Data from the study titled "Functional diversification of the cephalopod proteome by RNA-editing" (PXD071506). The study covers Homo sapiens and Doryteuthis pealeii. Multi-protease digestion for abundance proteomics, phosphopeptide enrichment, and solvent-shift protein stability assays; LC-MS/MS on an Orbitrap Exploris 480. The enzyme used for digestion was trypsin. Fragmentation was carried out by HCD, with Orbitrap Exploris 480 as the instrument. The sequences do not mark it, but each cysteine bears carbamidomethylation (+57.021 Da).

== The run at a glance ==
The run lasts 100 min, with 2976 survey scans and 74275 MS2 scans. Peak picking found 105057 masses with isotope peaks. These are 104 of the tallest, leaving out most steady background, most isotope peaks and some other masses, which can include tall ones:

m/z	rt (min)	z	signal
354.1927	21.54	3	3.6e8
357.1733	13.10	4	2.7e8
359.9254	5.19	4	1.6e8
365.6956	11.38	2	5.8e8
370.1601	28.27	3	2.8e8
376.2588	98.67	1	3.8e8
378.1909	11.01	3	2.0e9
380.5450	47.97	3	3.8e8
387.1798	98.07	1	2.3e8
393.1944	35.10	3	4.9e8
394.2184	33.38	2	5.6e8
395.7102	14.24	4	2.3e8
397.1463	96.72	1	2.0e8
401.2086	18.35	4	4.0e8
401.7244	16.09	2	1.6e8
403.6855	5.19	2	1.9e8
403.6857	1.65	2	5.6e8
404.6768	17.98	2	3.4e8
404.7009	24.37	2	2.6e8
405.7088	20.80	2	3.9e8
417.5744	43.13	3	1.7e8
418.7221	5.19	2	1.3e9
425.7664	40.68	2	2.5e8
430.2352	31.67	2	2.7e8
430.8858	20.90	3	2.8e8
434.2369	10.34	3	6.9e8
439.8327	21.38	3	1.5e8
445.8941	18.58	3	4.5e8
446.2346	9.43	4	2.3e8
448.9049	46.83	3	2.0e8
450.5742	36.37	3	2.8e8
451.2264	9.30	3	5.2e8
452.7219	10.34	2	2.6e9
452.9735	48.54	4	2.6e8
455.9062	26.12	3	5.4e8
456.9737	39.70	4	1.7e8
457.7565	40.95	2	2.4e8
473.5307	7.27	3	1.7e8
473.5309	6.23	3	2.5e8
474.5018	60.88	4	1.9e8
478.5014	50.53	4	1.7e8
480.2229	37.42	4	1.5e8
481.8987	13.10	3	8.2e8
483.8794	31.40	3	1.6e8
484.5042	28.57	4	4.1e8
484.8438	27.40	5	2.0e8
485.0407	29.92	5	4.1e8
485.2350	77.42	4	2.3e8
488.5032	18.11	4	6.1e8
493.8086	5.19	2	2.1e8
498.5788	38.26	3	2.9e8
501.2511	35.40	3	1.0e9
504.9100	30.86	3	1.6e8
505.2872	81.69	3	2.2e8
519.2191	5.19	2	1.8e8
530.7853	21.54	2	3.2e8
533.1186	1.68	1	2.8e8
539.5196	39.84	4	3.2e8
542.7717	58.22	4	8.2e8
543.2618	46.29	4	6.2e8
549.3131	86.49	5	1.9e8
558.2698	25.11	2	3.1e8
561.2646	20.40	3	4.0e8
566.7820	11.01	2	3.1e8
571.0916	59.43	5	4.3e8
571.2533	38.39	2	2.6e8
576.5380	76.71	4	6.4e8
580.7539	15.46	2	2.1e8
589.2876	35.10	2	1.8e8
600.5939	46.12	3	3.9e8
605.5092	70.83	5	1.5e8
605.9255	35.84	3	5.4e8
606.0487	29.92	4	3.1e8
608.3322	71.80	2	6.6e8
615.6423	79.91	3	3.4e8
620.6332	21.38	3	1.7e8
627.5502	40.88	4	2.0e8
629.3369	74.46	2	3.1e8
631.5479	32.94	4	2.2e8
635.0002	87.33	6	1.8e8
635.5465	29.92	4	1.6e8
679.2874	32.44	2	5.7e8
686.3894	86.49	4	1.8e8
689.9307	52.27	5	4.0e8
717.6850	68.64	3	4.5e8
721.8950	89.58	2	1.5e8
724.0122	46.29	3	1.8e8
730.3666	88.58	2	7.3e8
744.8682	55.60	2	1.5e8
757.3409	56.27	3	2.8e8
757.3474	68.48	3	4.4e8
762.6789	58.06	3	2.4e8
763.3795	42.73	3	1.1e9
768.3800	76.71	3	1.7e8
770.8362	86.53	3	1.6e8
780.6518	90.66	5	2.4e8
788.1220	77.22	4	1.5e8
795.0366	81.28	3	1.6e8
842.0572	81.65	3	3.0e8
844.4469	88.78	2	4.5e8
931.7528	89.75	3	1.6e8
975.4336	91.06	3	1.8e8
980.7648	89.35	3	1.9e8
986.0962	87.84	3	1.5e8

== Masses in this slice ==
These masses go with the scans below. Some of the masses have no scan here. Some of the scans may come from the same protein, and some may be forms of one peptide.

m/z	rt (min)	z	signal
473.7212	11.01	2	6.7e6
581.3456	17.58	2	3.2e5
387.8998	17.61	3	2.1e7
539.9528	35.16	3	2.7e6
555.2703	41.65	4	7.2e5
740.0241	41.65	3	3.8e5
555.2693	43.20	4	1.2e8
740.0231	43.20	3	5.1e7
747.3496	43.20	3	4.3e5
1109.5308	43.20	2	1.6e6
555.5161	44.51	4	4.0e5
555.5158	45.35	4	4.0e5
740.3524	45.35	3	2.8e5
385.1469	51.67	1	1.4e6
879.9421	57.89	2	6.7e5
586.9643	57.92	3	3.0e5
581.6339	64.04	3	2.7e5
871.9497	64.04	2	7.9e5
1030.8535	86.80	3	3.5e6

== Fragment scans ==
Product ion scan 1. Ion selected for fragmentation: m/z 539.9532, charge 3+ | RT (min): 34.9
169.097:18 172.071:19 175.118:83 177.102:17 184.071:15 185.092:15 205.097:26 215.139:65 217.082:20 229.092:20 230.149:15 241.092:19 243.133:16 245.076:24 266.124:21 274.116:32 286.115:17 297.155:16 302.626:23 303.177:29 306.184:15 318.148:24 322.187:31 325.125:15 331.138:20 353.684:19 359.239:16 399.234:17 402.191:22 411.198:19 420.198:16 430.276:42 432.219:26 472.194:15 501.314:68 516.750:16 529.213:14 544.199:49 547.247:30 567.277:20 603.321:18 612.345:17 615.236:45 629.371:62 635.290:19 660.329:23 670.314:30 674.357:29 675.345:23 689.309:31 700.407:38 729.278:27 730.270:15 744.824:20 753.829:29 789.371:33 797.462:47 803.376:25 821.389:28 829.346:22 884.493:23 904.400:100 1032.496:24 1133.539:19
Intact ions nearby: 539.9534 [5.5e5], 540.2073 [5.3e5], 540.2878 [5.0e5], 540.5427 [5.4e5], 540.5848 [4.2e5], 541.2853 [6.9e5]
Suggested sequence: PGQHQSVSPAQAAAIR (0.99)
Interpreted peaks:
  175.118 y1
  297.155 int. PAQ
  318.148 b6 2+
  359.239 y3
  399.234 y8 2+
  402.191 b4-H2O
  411.198 b8 2+
  420.198 b4
  430.276 y4
  501.314 y5
  612.345 y6-NH3
  629.371 y6
  635.290 b6
  700.407 y7
  797.462 y8
  803.376 b8-H2O
  821.389 b8
  884.493 y9

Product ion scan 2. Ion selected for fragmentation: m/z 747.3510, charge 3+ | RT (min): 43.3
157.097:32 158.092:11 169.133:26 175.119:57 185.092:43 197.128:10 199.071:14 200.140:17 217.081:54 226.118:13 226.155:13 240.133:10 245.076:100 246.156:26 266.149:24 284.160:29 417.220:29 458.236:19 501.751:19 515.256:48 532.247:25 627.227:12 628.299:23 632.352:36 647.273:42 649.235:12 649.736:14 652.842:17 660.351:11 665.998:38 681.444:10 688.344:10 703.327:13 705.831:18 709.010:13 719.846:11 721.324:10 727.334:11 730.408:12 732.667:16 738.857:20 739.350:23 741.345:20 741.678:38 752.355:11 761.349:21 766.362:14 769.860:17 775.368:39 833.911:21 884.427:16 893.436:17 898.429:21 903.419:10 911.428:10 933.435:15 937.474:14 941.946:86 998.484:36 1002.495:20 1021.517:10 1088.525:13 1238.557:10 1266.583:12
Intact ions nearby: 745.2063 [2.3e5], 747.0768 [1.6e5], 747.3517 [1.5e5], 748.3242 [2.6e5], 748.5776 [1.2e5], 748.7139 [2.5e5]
Suggested sequence: DEISEKQATVDNLKDDNQR and a sodium ion in place of a proton (+21.982 Da), position not fixed by the fragments (0.90)
Interpreted peaks:
  158.092 y1-NH3
  175.119 y1
  217.081 a2
  245.076 b2
  417.220 y3
  501.751 y8 2+
  532.247 y4
  628.299 y16 3+
  647.273 y5
  665.998 y17 3+
  705.831 y12 2+
  709.010 y18 3+
  741.345 precursor-H2O 3+
  741.678 precursor-NH3 3+
  761.349 y13-NH3 2+
  769.860 y13 2+
  775.368 y6
  833.911 y14 2+
  898.429 y15 2+
  933.435 y16-NH3 2+
  941.946 y16 2+
  998.484 y17 2+
  1002.495 y8
  1238.557 b11

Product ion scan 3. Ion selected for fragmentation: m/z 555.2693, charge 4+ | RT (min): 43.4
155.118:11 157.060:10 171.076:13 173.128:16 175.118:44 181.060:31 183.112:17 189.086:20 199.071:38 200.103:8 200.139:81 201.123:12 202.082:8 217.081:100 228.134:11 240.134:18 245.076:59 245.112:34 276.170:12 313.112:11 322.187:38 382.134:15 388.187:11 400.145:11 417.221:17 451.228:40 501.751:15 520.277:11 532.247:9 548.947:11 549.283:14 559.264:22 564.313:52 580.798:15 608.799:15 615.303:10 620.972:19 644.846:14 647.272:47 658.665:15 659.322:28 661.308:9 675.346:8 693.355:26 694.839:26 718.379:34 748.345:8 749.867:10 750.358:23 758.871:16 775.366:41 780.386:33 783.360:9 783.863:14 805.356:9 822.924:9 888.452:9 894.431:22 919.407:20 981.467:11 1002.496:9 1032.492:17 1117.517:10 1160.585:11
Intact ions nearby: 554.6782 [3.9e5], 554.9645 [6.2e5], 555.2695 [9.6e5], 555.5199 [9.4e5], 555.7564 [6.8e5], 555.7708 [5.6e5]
Against scan 2, this peptide measures about 21.98 Da lighter. Recurring here: that scan's b2, y1, y3, y4, y5, y6, y8 and y8 2+. Shifted by that mass, divided by the ion's charge: that scan's y12 2+ to 694.839, y13 2+ to 758.871, y14 2+ to 822.924, y16 3+ to 620.972, y17 3+ to 658.665.
Suggested sequence: DEISEKQATVDNLKDDNQR (0.99)
Interpreted peaks:
  173.128 int. IS-CO
  175.118 y1
  183.112 int. IS-H2O
  200.103 int. QA
  200.139 int. NL-CO
  201.123 int. IS
  217.081 a2
  228.134 int. NL
  245.076 b2
  388.187 y6 2+
  417.221 y3
  501.751 y8 2+
  532.247 y4
  548.947 y14 3+
  549.283 y14 3+ isotope
  559.264 y9 2+
  620.972 y16 3+
  647.272 y5
  658.665 y17 3+
  659.322 y11 2+
  694.839 y12 2+
  749.867 y13-H2O 2+
  750.358 y13-NH3 2+
  758.871 y13 2+
  775.366 y6
  822.924 y14 2+
  888.452 y7
  1002.496 y8
  1117.517 y9

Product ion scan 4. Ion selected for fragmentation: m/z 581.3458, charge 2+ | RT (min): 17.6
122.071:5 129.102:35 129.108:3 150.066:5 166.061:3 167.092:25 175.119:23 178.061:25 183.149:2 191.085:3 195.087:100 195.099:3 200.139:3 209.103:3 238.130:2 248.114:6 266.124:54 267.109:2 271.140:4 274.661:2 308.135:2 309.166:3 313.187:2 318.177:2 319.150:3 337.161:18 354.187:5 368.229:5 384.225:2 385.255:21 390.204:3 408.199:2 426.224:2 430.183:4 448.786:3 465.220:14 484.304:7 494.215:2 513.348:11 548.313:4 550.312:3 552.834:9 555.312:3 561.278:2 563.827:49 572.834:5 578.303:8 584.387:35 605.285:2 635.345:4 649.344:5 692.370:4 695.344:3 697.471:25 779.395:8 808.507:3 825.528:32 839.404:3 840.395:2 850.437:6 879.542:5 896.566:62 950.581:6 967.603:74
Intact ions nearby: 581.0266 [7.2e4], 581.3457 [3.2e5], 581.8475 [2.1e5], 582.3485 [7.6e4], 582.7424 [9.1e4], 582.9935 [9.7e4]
Suggested sequence: GHAAQIAKPIR (0.99)
Interpreted peaks:
  167.092 a2
  175.119 y1
  195.087 b2
  200.139 int. AK
  209.103 int. HA
  238.130 a3
  248.114 b3-H2O
  266.124 b3
  271.140 int. AAQ
  309.166 a4
  313.187 int. AQI
  319.150 b4-H2O
  337.161 b4
  368.229 y3-NH3
  384.225 int. AAQI
  385.255 y3
  408.199 int. HAAQ
  448.786 y8 2+
  465.220 b5
  484.304 y9 2+
  513.348 y4
  550.312 a6
  552.834 y10 2+
  561.278 b6-NH3
  572.834 precursor-NH3 2+
  578.303 b6
  584.387 y5
  649.344 b7
  697.471 y6
  808.507 y7-NH3
  825.528 y7
  879.542 y8-NH3
  896.566 y8
  950.581 y9-NH3
  967.603 y9

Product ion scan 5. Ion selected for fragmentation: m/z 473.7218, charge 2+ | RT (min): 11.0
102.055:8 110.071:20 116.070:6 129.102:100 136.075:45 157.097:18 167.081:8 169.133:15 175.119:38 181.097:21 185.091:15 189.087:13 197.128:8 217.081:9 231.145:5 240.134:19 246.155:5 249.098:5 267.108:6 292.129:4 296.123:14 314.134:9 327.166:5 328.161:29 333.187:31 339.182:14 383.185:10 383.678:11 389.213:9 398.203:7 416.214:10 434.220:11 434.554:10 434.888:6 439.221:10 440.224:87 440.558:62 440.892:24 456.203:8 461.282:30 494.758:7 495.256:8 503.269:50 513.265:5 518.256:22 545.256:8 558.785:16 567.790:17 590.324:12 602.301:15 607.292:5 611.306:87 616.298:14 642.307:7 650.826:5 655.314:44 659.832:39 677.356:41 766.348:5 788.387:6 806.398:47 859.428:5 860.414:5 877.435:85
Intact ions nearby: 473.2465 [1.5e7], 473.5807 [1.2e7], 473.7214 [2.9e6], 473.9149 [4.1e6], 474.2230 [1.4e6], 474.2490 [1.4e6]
Suggested sequence: YQHEVDR (0.55)
Interpreted peaks:
  102.055 immonium E
  110.071 immonium H
  136.075 immonium Y
  175.119 y1
  292.129 b2
  328.161 y5 2+
  383.185 y6-H2O 2+
  383.678 y6-NH3 2+
  389.213 y3
  518.256 y4
  655.314 y5
  766.348 y6-NH3

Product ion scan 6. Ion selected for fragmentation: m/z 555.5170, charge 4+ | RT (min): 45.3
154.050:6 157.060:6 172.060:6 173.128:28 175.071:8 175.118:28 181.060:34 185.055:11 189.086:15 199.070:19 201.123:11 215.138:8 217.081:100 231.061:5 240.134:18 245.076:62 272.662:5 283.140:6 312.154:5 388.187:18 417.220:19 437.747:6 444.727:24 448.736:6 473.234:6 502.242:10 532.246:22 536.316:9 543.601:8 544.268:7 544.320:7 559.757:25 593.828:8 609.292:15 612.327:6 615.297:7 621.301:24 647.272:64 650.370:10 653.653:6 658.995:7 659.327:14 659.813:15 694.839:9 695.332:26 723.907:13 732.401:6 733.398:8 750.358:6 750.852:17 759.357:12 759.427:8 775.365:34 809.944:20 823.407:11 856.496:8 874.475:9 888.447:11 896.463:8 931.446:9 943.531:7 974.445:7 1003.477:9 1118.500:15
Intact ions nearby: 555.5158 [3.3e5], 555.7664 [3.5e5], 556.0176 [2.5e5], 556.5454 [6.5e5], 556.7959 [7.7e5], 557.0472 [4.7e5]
Compared with scan 3, the neutral mass is about 0.99 Da heavier. The peaks in common include that scan's b2, y1, y3, y4, y5, y6, y6 2+ and y7. Shifted by that mass, divided by the ion's charge: that scan's y8 to 1003.477, y8 2+ to 502.242, y9 to 1118.500, y9 2+ to 559.757, y11 2+ to 659.813.
Suggested sequence: DEISEKQATVDN[Deamidated]LKDDNQR (0.99)
Interpreted peaks:
  173.128 int. IS-CO
  175.118 y1
  201.123 int. IS
  217.081 a2
  231.061 int. DN[Deamidated]
  245.076 b2
  388.187 y6 2+
  417.220 y3
  444.727 y7 2+
  473.234 int. SEKQ
  502.242 y8 2+
  532.246 y4
  559.757 y9 2+
  609.292 y10 2+
  621.301 y16 3+
  647.272 y5
  658.995 y17 3+
  659.327 y17 3+ isotope
  659.813 y11 2+
  695.332 y12 2+
  750.358 y13-H2O 2+
  750.852 y13-NH3 2+
  759.357 y13 2+
  775.365 y6
  823.407 y14 2+
  888.447 y7
  931.446 y16 2+
  1003.477 y8
  1118.500 y9

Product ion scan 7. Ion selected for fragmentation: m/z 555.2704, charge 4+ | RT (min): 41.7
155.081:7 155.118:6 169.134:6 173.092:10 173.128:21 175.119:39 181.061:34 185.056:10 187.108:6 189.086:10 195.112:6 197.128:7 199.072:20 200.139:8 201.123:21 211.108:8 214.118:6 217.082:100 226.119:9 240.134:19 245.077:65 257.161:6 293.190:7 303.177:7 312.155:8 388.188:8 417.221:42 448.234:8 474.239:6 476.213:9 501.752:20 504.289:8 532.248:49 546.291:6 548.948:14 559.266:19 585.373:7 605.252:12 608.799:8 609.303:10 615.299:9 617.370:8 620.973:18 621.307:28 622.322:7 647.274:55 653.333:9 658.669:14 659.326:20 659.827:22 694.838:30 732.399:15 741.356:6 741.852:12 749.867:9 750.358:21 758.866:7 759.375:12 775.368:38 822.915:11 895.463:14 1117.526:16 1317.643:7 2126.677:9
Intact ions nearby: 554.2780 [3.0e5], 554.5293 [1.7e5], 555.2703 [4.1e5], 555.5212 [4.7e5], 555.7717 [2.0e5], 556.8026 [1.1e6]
Same precursor as scan 3, but 2 min earlier. The peaks in common include that scan's y9 2+, y11 2+, y12 2+, y13 2+, y14 2+, y14 3+, y16 3+ and y17 3+.
Suggested sequence: DEISEKQATVDNLKDDNQR (0.99)
Interpreted peaks:
  155.081 int. AT-H2O
  173.092 int. AT
  173.128 int. IS-CO
  175.119 y1
  201.123 int. IS
  217.082 a2
  245.077 b2
  257.161 int. KQ
  303.177 y2
  388.188 y6 2+
  417.221 y3
  501.752 y8 2+
  532.248 y4
  548.948 y14 3+
  559.266 y9 2+
  620.973 y16 3+
  621.307 y16 3+ isotope
  647.274 y5
  658.669 y17 3+
  659.326 y11 2+
  659.827 y11 2+ isotope
  694.838 y12 2+
  749.867 y13-H2O 2+
  750.358 y13-NH3 2+
  758.866 y13 2+
  775.368 y6
  822.915 y14 2+
  1117.526 y9
  1317.643 y11

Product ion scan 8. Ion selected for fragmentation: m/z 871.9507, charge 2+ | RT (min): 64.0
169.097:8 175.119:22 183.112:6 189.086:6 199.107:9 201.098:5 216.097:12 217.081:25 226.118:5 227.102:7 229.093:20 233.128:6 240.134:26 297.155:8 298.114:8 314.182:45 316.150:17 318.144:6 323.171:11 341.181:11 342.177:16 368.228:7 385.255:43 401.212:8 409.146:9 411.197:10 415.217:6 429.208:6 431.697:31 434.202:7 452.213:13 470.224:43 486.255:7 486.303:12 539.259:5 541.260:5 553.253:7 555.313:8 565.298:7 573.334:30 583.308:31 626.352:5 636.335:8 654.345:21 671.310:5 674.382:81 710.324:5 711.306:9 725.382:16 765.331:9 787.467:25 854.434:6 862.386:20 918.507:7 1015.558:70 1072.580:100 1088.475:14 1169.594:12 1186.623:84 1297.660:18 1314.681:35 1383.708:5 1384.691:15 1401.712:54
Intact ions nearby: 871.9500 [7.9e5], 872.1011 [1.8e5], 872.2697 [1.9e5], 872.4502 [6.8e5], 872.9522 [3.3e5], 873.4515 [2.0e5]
Suggested sequence: GGGGLSQNGPMITSTPIR (0.90)
Interpreted peaks:
  175.119 y1
  189.086 int. TS
  199.107 int. TP
  201.098 a4
  216.097 int. SQ
  229.093 b4
  314.182 a5
  342.177 b5
  368.228 y3-NH3
  385.255 y3
  401.212 a6
  411.197 b6-H2O
  429.208 b6
  486.303 y4
  539.259 b7-H2O
  573.334 y5
  671.310 b8
  674.382 y6
  710.324 b9-H2O
  711.306 b9-NH3
  787.467 y7
  918.507 y8
  1015.558 y9
  1072.580 y10
  1169.594 y11-NH3
  1186.623 y11
  1297.660 y12-NH3
  1314.681 y12
  1383.708 y13-H2O
  1384.691 y13-NH3
  1401.712 y13

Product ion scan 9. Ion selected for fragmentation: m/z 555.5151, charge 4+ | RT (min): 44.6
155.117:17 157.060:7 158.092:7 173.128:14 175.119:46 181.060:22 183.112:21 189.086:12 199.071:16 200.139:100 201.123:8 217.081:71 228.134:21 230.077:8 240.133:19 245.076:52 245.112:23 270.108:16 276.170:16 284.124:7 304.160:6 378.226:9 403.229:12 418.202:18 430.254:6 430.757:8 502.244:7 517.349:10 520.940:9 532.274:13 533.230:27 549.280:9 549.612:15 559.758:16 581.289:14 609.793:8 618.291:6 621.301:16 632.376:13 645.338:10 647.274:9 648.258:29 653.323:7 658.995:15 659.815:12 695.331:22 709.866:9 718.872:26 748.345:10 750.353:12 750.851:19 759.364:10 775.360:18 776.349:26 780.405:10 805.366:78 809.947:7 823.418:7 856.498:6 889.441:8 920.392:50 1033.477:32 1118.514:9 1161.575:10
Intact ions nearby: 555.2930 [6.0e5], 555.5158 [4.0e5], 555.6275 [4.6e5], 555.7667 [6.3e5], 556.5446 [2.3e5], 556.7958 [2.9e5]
Same precursor as scan 6. A modification may sit on another residue here, which would move the fragments between the two sites. Shared peaks include that scan's y9, y9 2+, y11 2+, y12 2+, y13 2+, y14 2+, y16 3+ and y17 3+.
Suggested sequence: DEISEKQATVDNLKDDNQ[Deamidated]R (0.80) or DEISEKQATVDNLKDDN[Deamidated]QR (0.15)
Interpreted peaks under the best match:
  158.092 y1-NH3
  175.119 y1
  217.081 a2
  245.076 b2
  304.160 y2
  418.202 y3
  502.244 y8 2+
  533.230 y4
  549.280 y14 3+
  549.612 y14 3+ isotope
  559.758 y9 2+
  621.301 y16 3+
  648.258 y5
  658.995 y17 3+
  659.815 y11 2+
  695.331 y12 2+
  750.353 y13-H2O 2+
  750.851 y13-NH3 2+
  759.364 y13 2+
  776.349 y6
  823.418 y14 2+
  889.441 y7
  1118.514 y9

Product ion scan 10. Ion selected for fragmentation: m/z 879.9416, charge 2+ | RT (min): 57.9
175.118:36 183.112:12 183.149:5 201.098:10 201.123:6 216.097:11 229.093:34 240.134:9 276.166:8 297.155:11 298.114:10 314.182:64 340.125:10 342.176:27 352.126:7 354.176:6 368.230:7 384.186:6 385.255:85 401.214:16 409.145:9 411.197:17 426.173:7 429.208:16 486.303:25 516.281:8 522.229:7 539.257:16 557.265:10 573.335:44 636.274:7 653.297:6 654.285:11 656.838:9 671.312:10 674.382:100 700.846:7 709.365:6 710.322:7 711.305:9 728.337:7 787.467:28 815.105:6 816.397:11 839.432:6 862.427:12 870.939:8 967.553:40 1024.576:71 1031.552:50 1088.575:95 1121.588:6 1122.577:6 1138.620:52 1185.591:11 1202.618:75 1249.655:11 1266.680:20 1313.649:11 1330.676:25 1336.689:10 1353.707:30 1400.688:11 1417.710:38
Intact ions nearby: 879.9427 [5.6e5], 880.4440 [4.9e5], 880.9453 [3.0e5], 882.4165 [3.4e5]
Compared with scan 8, this peptide measures about 15.98 Da heavier. Shared peaks include that scan's b6, b8, y1, y3, y4, y5, y6 and y7. Moved by the same mass: scan 8's y9 to 1031.552, y10 to 1088.575, y11 to 1202.618, y12 to 1330.676, y13 to 1417.710.
Suggested sequence: GGGGLSQNGPM[Oxidation]ITSTPIR (0.99)
Interpreted peaks:
  175.118 y1
  183.112 int. LS-H2O
  201.098 a4
  201.123 int. LS
  216.097 int. SQ
  229.093 b4
  314.182 a5
  342.176 b5
  368.230 y3-NH3
  385.255 y3
  401.214 a6
  411.197 b6-H2O
  429.208 b6
  486.303 y4
  516.281 y9 2+
  539.257 b7-H2O
  557.265 b7
  573.335 y5
  653.297 b8-H2O
  654.285 b8-NH3
  656.838 y12-H2O 2+
  671.312 b8
  674.382 y6
  700.846 y13-NH3 2+
  709.365 y13 2+
  710.322 b9-H2O
  711.305 b9-NH3
  728.337 b9
  787.467 y7
  870.939 precursor-H2O 2+
  967.553 y9-CH4SO
  1024.576 y10-CH4SO
  1031.552 y9
  1088.575 y10
  1138.620 y11-CH4SO
  1185.591 y11-NH3
  1202.618 y11
  1266.680 y12-CH4SO
  1313.649 y12-NH3
  1330.676 y12
  1353.707 y13-CH4SO
  1400.688 y13-NH3
  1417.710 y13

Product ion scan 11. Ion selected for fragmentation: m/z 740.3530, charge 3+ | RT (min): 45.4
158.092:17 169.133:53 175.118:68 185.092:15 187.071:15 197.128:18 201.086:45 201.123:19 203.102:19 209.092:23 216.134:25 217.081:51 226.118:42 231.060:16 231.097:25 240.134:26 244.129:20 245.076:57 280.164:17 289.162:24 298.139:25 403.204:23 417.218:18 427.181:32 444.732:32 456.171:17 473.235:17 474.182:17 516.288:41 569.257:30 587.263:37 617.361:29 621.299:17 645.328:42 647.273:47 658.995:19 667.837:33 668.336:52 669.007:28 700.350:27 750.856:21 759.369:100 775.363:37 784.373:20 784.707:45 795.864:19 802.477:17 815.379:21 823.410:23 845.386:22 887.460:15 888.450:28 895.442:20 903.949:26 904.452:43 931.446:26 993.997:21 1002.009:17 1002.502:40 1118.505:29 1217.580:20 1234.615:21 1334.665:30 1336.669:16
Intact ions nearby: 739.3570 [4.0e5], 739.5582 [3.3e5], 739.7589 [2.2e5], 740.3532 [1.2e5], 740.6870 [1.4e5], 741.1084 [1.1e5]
The same neutral mass as scan 6, in a different charge state and at about the same time. The peaks in common include that scan's y7, y7 2+, y9, y13 2+, y14 2+, y16 2+, y16 3+ and y17 3+.
Suggested sequence: DEISEKQATVDN[Deamidated]LKDDNQR (0.70)
Interpreted peaks:
  158.092 y1-NH3
  175.118 y1
  217.081 a2
  245.076 b2
  417.218 y3
  427.181 b4-H2O
  444.732 y7 2+
  473.235 int. SEKQ
  621.299 y16 3+
  647.273 y5
  658.995 y17 3+
  750.856 y13-NH3 2+
  759.369 y13 2+
  775.363 y6
  823.410 y14 2+
  888.450 y7
  931.446 y16 2+
  1118.505 y9
  1217.580 y10

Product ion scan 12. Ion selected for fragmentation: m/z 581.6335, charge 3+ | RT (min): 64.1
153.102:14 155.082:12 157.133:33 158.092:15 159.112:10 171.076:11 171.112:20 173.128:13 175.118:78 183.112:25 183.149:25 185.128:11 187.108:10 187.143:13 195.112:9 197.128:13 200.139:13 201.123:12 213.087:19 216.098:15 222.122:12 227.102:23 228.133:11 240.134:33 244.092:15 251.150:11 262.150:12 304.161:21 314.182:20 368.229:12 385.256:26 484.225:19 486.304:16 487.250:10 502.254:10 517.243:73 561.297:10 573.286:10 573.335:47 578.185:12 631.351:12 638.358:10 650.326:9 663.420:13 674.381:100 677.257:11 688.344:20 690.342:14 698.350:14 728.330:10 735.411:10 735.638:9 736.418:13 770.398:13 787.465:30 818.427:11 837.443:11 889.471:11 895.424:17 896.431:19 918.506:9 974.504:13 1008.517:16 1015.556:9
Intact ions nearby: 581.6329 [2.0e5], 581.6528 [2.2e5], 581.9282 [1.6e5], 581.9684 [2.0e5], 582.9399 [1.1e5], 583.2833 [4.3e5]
Same neutral mass as scan 8, at another charge and at about the same time. Shared peaks include that scan's y1, y3, y4, y5, y6, y7, y8 and y9.
Suggested sequence: GGGGLSQNGPMITSTPIR (0.90)
Interpreted peaks:
  158.092 y1-NH3
  175.118 y1
  228.133 int. GGL
  368.229 y3-NH3
  385.256 y3
  486.304 y4
  573.335 y5
  674.381 y6
  728.330 b9
  787.465 y7
  918.506 y8
  1015.556 y9

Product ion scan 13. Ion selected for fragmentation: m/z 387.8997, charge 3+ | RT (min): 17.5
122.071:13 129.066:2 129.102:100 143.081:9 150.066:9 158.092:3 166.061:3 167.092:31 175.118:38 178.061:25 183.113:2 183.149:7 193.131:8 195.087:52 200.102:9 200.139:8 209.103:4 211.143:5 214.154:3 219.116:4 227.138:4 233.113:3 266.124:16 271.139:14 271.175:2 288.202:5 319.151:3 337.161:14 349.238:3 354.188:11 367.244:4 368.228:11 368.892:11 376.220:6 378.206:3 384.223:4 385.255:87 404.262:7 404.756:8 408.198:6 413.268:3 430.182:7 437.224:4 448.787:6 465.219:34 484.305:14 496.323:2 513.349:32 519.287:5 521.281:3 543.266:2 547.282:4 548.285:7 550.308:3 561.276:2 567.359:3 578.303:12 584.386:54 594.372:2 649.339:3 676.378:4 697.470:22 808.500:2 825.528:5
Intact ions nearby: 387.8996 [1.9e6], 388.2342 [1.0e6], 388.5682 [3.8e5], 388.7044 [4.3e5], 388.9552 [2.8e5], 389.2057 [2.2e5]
Same neutral mass as scan 4, at another charge and at about the same time. The peaks in common include that scan's y1, y3, y4, y5, y6, y7, y8 2+ and y9 2+.
Suggested sequence: GHAAQIAKPIR (0.99)
Interpreted peaks:
  143.081 int. AA
  158.092 y1-NH3
  167.092 a2
  175.118 y1
  183.149 int. PI-CO
  193.131 y3 2+
  195.087 b2
  200.102 int. AQ
  200.139 int. AK
  209.103 int. HA
  211.143 int. PI
  233.113 b5 2+
  266.124 b3
  271.139 int. AAQ
  271.175 y2-NH3
  288.202 y2
  319.151 b4-H2O
  337.161 b4
  349.238 y6 2+
  367.244 y3-H2O
  368.228 y3-NH3
  368.892 y10 3+
  384.223 int. AAQI
  385.255 y3
  404.756 y7-NH3 2+
  408.198 int. HAAQ
  413.268 y7 2+
  437.224 a5
  448.787 y8 2+
  465.219 b5
  484.305 y9 2+
  496.323 y4-NH3
  513.349 y4
  550.308 a6
  561.276 b6-NH3
  567.359 y5-NH3
  578.303 b6
  584.386 y5
  649.339 b7
  697.470 y6
  808.500 y7-NH3
  825.528 y7

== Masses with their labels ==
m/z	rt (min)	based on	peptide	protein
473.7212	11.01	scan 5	YQHEVDR (uncertain)	Kinesin heavy chain (P21613), if the peptide is right
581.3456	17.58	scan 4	GHAAQIAKPIR	Kinesin heavy chain (P21613)
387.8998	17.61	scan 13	GHAAQIAKPIR	Kinesin heavy chain (P21613)
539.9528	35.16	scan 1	PGQHQSVSPAQAAAIR	Kinesin heavy chain (P21613)
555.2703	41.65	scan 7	DEISEKQATVDNLKDDNQR	Kinesin heavy chain (P21613)
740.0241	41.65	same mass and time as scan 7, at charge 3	DEISEKQATVDNLKDDNQR	Kinesin heavy chain (P21613)
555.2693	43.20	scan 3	DEISEKQATVDNLKDDNQR	Kinesin heavy chain (P21613)
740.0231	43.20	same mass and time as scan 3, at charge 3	DEISEKQATVDNLKDDNQR	Kinesin heavy chain (P21613)
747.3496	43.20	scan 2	DEISEKQATVDNLKDDNQR and a sodium ion in place of a proton (+21.982 Da), position not fixed by the fragments	Kinesin heavy chain (P21613)
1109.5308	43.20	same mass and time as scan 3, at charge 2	DEISEKQATVDNLKDDNQR	Kinesin heavy chain (P21613)
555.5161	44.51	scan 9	DEISEKQATVDNLKDDNQ[Deamidated]R (site uncertain)	Kinesin heavy chain (P21613)
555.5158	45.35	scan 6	DEISEKQATVDN[Deamidated]LKDDNQR	Kinesin heavy chain (P21613)
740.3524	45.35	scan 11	DEISEKQATVDN[Deamidated]LKDDNQR (uncertain)	Kinesin heavy chain (P21613), if the peptide is right
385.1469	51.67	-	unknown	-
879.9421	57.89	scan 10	GGGGLSQNGPM[Oxidation]ITSTPIR	Kinesin heavy chain (P21613)
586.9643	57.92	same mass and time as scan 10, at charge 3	GGGGLSQNGPM[Oxidation]ITSTPIR	Kinesin heavy chain (P21613)
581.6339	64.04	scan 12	GGGGLSQNGPMITSTPIR	Kinesin heavy chain (P21613)
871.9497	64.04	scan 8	GGGGLSQNGPMITSTPIR	Kinesin heavy chain (P21613)
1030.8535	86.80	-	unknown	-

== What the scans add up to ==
- Scans 1, 2, 3, 4, 6, 7, 8, 9, 10, 12 and 13: 4 peptides of Kinesin heavy chain (P21613, Doryteuthis pealeii). These scans cover residues 719-737 and 916-960 of its 967 residues. Scans 5 and 11 may belong here too.